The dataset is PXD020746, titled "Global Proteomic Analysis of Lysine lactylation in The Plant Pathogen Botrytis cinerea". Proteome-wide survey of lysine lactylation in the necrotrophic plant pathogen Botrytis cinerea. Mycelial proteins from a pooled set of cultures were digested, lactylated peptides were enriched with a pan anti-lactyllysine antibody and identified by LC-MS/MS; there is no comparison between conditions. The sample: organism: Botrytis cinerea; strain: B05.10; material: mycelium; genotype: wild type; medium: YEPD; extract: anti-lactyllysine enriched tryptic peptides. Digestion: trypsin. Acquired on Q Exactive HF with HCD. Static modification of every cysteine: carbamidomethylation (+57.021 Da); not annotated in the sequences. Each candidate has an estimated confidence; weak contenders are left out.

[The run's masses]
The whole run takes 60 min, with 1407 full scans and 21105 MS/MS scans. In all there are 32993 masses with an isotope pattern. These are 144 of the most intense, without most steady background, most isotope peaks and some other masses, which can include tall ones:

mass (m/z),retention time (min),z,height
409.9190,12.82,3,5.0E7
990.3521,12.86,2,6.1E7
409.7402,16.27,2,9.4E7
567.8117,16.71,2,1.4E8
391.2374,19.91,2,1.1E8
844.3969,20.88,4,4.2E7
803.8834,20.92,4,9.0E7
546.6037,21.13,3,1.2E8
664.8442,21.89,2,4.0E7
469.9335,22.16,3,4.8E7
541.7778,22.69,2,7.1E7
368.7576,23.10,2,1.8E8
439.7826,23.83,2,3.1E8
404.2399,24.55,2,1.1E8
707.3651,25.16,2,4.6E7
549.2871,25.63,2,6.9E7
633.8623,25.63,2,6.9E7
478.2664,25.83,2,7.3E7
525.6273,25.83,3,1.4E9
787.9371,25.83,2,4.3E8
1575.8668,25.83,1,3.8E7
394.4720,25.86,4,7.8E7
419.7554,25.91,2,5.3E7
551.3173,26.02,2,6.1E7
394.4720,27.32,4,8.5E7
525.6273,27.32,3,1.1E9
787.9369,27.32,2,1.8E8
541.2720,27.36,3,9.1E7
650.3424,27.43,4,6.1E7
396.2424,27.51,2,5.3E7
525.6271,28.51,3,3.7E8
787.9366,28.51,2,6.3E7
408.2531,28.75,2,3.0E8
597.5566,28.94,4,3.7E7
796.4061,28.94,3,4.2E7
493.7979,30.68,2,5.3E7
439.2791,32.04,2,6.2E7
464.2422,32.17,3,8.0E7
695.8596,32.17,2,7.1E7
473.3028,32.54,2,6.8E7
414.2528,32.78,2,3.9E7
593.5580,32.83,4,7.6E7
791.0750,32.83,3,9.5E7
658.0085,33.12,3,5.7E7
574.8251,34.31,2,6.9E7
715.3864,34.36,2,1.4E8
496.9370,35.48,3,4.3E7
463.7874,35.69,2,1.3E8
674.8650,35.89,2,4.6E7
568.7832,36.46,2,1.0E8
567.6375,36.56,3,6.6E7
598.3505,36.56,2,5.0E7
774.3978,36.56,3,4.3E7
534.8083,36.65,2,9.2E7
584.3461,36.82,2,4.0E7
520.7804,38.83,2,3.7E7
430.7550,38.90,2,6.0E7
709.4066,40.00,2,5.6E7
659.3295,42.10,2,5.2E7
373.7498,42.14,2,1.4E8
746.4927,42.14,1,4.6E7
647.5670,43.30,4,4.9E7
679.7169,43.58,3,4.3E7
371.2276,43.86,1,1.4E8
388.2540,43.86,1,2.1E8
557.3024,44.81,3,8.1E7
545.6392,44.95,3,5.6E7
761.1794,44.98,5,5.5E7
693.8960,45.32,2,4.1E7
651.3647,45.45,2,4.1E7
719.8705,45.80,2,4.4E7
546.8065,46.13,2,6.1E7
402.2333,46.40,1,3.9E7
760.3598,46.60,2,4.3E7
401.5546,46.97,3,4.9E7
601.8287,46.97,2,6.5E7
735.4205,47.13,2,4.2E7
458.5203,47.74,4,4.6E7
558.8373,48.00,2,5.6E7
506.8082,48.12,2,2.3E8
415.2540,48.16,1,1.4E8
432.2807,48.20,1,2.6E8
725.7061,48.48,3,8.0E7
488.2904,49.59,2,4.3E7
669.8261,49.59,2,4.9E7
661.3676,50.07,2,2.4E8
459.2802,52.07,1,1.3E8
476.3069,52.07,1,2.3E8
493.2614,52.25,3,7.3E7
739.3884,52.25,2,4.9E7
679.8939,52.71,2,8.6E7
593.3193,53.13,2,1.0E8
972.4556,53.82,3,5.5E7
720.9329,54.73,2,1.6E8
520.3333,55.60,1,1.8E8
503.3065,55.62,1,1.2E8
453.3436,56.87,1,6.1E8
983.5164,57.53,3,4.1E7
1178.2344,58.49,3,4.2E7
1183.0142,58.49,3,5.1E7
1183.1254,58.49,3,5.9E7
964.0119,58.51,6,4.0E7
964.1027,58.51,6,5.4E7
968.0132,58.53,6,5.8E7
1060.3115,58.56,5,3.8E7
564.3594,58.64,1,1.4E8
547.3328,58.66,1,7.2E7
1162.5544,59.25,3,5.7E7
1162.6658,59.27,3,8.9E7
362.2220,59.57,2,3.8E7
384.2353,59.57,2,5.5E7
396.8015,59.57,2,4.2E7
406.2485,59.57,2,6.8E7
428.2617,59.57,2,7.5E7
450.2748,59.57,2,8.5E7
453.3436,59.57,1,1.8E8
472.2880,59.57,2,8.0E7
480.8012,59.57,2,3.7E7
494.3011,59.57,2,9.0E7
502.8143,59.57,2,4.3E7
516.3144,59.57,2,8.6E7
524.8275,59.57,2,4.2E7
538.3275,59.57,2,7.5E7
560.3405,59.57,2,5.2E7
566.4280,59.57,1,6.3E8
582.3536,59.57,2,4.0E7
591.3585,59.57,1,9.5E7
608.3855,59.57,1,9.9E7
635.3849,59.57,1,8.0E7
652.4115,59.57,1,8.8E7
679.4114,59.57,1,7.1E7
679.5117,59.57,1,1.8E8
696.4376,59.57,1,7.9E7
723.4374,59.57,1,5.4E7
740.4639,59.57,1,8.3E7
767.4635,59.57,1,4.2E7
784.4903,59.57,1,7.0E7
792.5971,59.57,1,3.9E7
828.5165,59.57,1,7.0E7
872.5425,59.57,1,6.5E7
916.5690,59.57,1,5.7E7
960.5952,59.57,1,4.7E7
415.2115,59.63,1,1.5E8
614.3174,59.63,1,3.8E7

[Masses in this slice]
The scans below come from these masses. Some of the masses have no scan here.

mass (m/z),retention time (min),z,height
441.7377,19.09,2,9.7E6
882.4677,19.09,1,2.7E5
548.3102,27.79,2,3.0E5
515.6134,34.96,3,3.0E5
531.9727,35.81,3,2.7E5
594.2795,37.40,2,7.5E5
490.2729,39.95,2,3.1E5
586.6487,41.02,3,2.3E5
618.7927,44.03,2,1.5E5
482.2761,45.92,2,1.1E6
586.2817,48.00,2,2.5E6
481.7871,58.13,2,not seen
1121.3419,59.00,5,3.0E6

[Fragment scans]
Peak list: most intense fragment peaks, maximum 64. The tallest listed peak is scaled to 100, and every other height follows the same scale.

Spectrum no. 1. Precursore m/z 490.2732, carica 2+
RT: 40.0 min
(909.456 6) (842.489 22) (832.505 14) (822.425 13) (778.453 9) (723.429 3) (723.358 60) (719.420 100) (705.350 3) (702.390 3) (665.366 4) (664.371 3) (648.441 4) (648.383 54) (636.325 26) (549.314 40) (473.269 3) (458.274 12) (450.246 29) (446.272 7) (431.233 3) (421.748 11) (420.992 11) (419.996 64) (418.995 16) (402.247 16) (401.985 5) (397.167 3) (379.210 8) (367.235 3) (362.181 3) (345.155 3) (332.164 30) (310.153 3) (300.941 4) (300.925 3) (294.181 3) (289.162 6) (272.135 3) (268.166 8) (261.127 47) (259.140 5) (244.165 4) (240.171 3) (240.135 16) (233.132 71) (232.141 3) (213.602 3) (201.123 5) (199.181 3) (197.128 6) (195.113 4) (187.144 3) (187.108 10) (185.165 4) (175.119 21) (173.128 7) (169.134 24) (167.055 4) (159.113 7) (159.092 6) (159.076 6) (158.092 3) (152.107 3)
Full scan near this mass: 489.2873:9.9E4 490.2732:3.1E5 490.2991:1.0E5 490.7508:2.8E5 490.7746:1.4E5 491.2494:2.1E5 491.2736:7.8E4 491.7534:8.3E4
Identified fragments:
175.119  y1
289.162  y2
402.247  y3
549.314  y4
648.383  y5
719.420  y6
832.505  y7
261.127  b2
332.164  b3
431.233  b4
158.092  y1-NH3
272.135  y2-NH3
702.390  y6-NH3
197.128  b2-CH4SO
268.166  b3-CH4SO
367.235  b4-CH4SO
233.132  a2
458.274  p-CH4SO 2+
Candidates, best first:
#1 M[Oxidation]LAVFLNR (secure)

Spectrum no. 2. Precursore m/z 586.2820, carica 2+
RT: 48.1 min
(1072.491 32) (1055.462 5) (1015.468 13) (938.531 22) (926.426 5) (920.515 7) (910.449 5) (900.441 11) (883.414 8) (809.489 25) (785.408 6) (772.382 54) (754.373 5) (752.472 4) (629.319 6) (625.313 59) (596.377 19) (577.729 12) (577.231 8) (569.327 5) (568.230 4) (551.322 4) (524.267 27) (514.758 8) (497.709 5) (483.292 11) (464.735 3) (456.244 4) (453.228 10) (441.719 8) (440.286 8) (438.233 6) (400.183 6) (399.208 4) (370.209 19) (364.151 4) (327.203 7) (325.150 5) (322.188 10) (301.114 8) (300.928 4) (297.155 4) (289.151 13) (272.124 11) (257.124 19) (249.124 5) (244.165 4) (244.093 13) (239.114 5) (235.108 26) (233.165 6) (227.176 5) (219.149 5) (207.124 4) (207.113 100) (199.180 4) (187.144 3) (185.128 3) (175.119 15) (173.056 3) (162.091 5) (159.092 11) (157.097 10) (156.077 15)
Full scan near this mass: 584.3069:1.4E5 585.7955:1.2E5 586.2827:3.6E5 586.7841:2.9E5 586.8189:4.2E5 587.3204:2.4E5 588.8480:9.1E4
Identified fragments:
175.119  y1
322.188  y2
453.228  y3
524.267  y4
625.313  y5
772.382  y6
900.441  y7
1015.468  y8
1072.491  y9
157.097  b2
272.124  b3
400.183  b4
754.373  y6-H2O
883.414  y7-NH3
441.719  y7-H2O 2+
1055.462  y9-NH3
301.114  int(GDQ)
Candidates, best first:
#1 VGDQFTAMFR (secure)

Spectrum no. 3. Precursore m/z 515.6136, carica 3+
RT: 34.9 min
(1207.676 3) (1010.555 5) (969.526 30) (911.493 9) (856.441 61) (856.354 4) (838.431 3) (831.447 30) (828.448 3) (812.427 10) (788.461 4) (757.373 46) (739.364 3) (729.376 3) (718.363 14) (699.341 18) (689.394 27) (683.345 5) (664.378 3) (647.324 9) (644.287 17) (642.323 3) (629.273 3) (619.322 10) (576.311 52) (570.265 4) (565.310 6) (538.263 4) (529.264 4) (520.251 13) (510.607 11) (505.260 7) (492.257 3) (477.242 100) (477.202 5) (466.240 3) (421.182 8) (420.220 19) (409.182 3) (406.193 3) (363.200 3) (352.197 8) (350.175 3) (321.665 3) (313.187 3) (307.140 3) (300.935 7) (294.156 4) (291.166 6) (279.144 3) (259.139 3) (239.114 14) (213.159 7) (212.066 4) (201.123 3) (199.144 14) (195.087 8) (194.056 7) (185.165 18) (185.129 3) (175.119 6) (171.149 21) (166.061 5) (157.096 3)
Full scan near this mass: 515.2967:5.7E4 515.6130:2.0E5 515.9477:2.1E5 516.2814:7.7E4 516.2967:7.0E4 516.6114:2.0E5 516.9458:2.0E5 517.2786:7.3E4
Identified fragments:
175.119  y1
363.200  y3
420.220  y4
477.242  y5
576.311  y6
689.394  y7
788.461  y8
529.264  b5
644.287  b6
757.373  b7
856.441  b8
969.526  b9
259.139  y2-NH3
739.364  b7-H2O
838.431  b8-H2O
729.376  a7
828.448  a8
157.096  int(VG)
185.165  int(IV-CO)
213.159  int(IV)
Candidates, best first:
#1 KGEVDDIVLVGGSTR (secure)

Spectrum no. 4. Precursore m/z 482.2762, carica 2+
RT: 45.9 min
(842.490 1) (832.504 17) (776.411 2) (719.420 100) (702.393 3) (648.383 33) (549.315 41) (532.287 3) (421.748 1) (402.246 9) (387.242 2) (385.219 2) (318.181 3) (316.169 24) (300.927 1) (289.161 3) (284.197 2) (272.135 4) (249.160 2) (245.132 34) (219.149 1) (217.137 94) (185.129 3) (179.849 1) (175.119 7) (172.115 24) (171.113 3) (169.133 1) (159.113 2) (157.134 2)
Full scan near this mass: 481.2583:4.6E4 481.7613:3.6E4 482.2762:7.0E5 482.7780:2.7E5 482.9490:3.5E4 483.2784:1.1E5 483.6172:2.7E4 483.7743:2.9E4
Against scan 1, this peptide measures about 15.99 Da lighter. Shared peaks include that scan's y1, y2, y3, y4, y5, y6 and y7. Shifted by that mass: that scan's b2 to 245.132, b3 to 316.169.
Identified fragments:
175.119  y1
289.161  y2
402.246  y3
549.315  y4
648.383  y5
719.420  y6
832.504  y7
245.132  b2
316.169  b3
272.135  y2-NH3
385.219  y3-NH3
532.287  y4-NH3
702.393  y6-NH3
217.137  a2
157.134  int(LA-CO)
171.113  int(AV)
185.129  int(LA)
284.197  int(LAV)
318.181  int(AVF)
Candidates, best first:
#1 MLAVFLNR (secure)

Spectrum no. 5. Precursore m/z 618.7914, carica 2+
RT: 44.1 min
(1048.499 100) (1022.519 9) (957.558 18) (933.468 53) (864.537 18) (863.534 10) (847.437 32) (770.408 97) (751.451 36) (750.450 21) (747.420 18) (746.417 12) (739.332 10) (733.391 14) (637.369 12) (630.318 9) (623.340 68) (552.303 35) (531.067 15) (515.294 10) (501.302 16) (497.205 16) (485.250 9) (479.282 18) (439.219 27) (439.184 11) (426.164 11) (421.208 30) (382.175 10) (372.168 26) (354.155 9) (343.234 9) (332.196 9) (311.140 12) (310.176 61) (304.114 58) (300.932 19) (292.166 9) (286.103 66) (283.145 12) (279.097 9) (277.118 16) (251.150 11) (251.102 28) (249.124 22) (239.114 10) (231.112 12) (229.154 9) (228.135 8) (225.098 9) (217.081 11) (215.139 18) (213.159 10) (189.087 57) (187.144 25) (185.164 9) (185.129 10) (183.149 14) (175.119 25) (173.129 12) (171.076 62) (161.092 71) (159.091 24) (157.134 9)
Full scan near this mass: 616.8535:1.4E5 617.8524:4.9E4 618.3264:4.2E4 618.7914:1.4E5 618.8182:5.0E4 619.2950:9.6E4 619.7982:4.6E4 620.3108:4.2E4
Identified fragments:
310.176  y2
439.219  y3
552.303  y4
623.340  y5
770.408  y6
933.468  y7
1048.499  y8
189.087  b2
304.114  b3
292.166  y2-H2O
421.208  y3-H2O
171.076  b2-H2O
286.103  b3-H2O
161.092  a2
157.134  int(AL-CO)
185.129  int(AL)
217.081  int(TD)
251.102  int(DY-CO)
279.097  int(DY)
283.145  int(YF-CO)
311.140  int(YF)
332.196  int(FAL)
382.175  int(YFA)
426.164  int(DYF)
497.205  int(DYFA)
Candidates, best first:
#1 STDYFALEYK (secure)

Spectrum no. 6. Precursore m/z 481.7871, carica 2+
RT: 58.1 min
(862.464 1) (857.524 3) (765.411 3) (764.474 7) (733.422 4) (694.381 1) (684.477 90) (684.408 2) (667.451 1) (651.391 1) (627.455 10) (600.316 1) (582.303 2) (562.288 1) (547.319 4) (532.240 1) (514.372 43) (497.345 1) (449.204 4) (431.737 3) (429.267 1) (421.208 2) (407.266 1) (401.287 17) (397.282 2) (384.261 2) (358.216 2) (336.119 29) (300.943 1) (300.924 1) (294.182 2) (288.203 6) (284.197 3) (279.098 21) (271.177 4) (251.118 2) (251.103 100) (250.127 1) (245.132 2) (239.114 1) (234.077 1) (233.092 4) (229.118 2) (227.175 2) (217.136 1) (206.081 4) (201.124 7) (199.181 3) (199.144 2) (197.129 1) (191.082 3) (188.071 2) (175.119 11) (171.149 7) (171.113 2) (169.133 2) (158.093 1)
Identified fragments:
175.119  y1
288.203  y2
401.287  y3
514.372  y4
627.455  y5
684.477  y6
279.098  b2
336.119  b3
449.204  b4
562.288  b5
158.093  y1-NH3
271.177  y2-NH3
384.261  y3-NH3
497.345  y4-NH3
667.451  y6-NH3
251.103  a2
421.208  a4
171.113  int(GL)
199.181  int(LL-CO)
227.175  int(LL)
284.197  int(GLL)
397.282  int(GLLI)
Candidates, best first:
#1 DYGLLILR (secure)

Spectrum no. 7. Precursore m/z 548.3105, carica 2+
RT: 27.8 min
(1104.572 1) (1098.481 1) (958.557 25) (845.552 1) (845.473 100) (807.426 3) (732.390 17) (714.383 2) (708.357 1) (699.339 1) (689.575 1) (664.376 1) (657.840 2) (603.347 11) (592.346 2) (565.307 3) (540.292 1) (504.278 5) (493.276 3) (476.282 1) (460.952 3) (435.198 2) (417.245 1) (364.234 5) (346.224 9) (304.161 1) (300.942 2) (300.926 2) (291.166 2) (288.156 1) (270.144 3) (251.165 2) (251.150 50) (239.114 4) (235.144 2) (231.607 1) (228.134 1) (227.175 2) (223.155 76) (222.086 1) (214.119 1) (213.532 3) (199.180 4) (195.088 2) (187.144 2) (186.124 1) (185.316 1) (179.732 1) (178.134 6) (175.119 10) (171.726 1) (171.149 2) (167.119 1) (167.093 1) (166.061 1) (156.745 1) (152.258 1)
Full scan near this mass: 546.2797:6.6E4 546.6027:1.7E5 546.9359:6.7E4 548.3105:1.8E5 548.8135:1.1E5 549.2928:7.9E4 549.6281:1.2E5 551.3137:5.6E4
Identified fragments:
175.119  y1
304.161  y2
417.245  y3
504.278  y4
603.347  y5
732.390  y6
845.473  y7
958.557  y8
251.150  b2
364.234  b3
493.276  b4
592.346  b5
714.383  y6-H2O
346.224  b3-H2O
223.155  a2
199.180  int(II-CO)
227.175  int(II)
Candidates, best first:
#1 HIIEVSIER (secure)

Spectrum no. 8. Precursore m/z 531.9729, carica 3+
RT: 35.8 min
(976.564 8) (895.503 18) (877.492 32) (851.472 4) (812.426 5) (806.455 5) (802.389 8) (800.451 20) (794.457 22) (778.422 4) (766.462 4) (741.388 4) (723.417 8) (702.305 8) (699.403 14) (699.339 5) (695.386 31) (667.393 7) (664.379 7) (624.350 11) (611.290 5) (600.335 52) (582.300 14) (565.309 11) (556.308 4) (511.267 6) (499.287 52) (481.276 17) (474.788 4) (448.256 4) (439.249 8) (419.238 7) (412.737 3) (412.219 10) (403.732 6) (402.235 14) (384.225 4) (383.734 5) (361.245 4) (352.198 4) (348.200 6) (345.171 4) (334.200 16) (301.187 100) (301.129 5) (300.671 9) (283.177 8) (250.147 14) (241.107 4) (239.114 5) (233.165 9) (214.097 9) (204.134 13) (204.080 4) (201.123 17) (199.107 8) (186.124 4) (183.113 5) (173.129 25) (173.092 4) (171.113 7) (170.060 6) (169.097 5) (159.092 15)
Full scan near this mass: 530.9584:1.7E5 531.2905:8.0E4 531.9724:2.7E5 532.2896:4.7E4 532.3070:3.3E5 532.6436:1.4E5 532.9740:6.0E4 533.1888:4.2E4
Identified fragments:
204.134  y2
301.187  y3
402.235  y4
499.287  y5
250.147  y5 2+
600.335  y6
300.671  y6 2+
699.403  y7
800.451  y8
169.097  b2
419.238  b4
582.300  b5
695.386  b6
348.200  b6 2+
794.457  b7
895.503  b8
448.256  b8 2+
186.124  y2-H2O
283.177  y3-H2O
384.225  y4-H2O
481.276  y5-H2O
877.492  b8-H2O
439.249  b8-H2O 2+
976.564  b9-H2O
667.393  a6
766.462  a7
171.113  int(TP-CO)
173.129  int(VT-CO)
183.113  int(VT-H2O)
199.107  int(TP)
201.123  int(VT)
301.129  int(HY)
511.267  int(PIHY)
624.350  int(PIHYL)
723.417  int(PIHYLV)
Candidates, best first:
#1 APIHYLVTVTPTPGK (secure)

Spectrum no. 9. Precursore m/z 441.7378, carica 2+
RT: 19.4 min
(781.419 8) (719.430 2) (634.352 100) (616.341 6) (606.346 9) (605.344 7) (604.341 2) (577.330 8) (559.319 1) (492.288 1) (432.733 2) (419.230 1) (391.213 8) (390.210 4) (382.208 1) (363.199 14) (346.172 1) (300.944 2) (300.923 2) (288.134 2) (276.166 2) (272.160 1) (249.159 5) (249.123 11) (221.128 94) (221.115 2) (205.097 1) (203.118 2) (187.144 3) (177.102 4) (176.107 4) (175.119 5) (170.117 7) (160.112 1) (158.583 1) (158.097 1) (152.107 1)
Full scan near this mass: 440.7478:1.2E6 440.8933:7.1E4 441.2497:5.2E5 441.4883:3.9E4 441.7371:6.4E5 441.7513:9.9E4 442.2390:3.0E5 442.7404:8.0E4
Identified fragments:
175.119  y1
276.166  y2
363.199  y3
577.330  y4
634.352  y5
781.419  y6
391.213  y6 2+
249.123  b2
346.172  y3-NH3
559.319  y4-H2O
616.341  y5-H2O
382.208  y6-H2O 2+
288.134  b3-H2O
221.128  a2
432.733  p-H2O 2+
177.102  int(FG-CO)
205.097  int(FG)
272.160  int(GK[hydroxyisobutyryl])
419.230  int(FGK[hydroxyisobutyryl])
Candidates, best first:
#1 TFGK[hydroxyisobutyryl]STR (probable)

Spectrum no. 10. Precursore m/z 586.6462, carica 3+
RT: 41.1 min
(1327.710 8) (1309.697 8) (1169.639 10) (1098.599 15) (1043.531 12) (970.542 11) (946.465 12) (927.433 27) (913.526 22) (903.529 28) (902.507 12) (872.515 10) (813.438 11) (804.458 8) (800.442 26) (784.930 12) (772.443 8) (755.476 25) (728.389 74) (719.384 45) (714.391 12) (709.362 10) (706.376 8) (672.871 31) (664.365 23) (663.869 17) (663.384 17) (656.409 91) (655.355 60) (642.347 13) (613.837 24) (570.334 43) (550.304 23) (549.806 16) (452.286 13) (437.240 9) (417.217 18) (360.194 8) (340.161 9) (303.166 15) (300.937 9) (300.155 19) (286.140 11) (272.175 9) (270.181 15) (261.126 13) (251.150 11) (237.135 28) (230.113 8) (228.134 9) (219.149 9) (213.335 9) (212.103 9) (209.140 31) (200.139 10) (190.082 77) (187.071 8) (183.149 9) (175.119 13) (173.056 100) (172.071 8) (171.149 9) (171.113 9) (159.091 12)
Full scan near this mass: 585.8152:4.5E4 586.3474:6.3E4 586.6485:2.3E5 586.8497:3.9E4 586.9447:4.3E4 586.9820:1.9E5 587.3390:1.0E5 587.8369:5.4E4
Identified fragments:
190.082  y2
303.166  y3
187.071  b2
300.155  b3
550.304  b5
663.384  b6
800.442  b7
913.526  b8
970.542  b9
1098.599  b10
549.806  b10 2+
1169.639  b11
613.837  b12 2+
1327.710  b13
664.365  b13 2+
728.389  b14 2+
784.930  b15 2+
813.438  b16 2+
172.071  y2-H2O
173.056  y2-NH3
286.140  y3-NH3
1309.697  b13-H2O
655.355  b13-H2O 2+
719.384  b14-H2O 2+
772.443  a7
171.113  int(IG)
212.103  int(TQ-H2O)
230.113  int(TQ)
251.150  int(LH)
Candidates, best first:
#1 GEILHLHIGQAGTQLGN (secure)

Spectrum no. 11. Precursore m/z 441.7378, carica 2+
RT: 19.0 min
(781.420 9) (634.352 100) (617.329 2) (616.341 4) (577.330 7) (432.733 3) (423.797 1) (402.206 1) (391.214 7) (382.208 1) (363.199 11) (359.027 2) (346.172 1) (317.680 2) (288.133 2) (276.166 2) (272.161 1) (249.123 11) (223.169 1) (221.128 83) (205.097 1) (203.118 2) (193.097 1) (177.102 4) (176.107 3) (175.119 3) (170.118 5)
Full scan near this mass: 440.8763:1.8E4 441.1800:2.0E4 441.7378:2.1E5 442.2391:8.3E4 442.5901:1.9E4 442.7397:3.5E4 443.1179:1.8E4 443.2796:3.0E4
The same precursor as scan 9 and at about the same time. The peaks in common include scan 9's b2, y1, y2, y3, y4, y5, y6 and y6 2+.
Identified fragments:
175.119  y1
276.166  y2
363.199  y3
577.330  y4
634.352  y5
317.680  y5 2+
781.420  y6
391.214  y6 2+
249.123  b2
346.172  y3-NH3
616.341  y5-H2O
617.329  y5-NH3
382.208  y6-H2O 2+
288.133  b3-H2O
221.128  a2
432.733  p-H2O 2+
177.102  int(FG-CO)
205.097  int(FG)
272.161  int(GK[hydroxyisobutyryl])
Candidates, best first:
#1 TFGK[hydroxyisobutyryl]STR (probable)

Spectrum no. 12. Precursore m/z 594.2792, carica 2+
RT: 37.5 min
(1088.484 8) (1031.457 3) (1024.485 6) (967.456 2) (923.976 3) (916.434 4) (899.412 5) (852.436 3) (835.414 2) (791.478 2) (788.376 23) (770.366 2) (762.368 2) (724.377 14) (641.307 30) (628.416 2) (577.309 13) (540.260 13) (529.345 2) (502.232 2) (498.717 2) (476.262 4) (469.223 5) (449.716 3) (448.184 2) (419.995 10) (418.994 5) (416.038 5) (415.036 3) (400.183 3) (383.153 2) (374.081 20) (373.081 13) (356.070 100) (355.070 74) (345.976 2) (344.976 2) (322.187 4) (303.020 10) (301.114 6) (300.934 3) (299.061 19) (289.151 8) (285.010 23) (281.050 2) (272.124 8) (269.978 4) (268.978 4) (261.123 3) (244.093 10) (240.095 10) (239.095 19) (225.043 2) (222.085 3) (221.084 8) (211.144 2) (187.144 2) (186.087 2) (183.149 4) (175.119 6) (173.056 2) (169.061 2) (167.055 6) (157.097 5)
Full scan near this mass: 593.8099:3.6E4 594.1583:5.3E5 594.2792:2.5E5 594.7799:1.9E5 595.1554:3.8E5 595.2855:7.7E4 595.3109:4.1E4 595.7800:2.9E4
Against scan 2, the neutral mass is about 15.99 Da heavier. Shared peaks include that scan's b2, b3, b4, y1 and y2. Moved by the same mass: that scan's y3 to 469.223, y4 to 540.260, y5 to 641.307, y6 to 788.376, y7 to 916.434.
Identified fragments:
175.119  y1
322.187  y2
469.223  y3
540.260  y4
641.307  y5
788.376  y6
916.434  y7
1031.457  y8
1088.484  y9
157.097  b2
272.124  b3
400.183  b4
476.262  y4-CH4SO
577.309  y5-CH4SO
724.377  y6-CH4SO
770.366  y6-H2O
852.436  y7-CH4SO
899.412  y7-NH3
449.716  y7-H2O 2+
1024.485  y9-CH4SO
383.153  b4-NH3
301.114  int(GDQ)
448.184  int(GDQF)
Candidates, best first:
#1 VGDQFTAM[Oxidation]FR (secure)

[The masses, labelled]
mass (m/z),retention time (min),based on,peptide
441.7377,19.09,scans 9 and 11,TFGK[hydroxyisobutyryl]STR
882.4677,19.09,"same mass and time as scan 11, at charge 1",TFGK[hydroxyisobutyryl]STR
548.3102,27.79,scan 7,HIIEVSIER
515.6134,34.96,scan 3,KGEVDDIVLVGGSTR
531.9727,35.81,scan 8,APIHYLVTVTPTPGK
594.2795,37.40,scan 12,VGDQFTAM[Oxidation]FR
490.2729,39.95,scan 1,M[Oxidation]LAVFLNR
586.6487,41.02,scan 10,GEILHLHIGQAGTQLGN
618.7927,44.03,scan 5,STDYFALEYK
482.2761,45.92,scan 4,MLAVFLNR
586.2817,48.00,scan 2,VGDQFTAMFR
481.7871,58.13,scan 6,DYGLLILR
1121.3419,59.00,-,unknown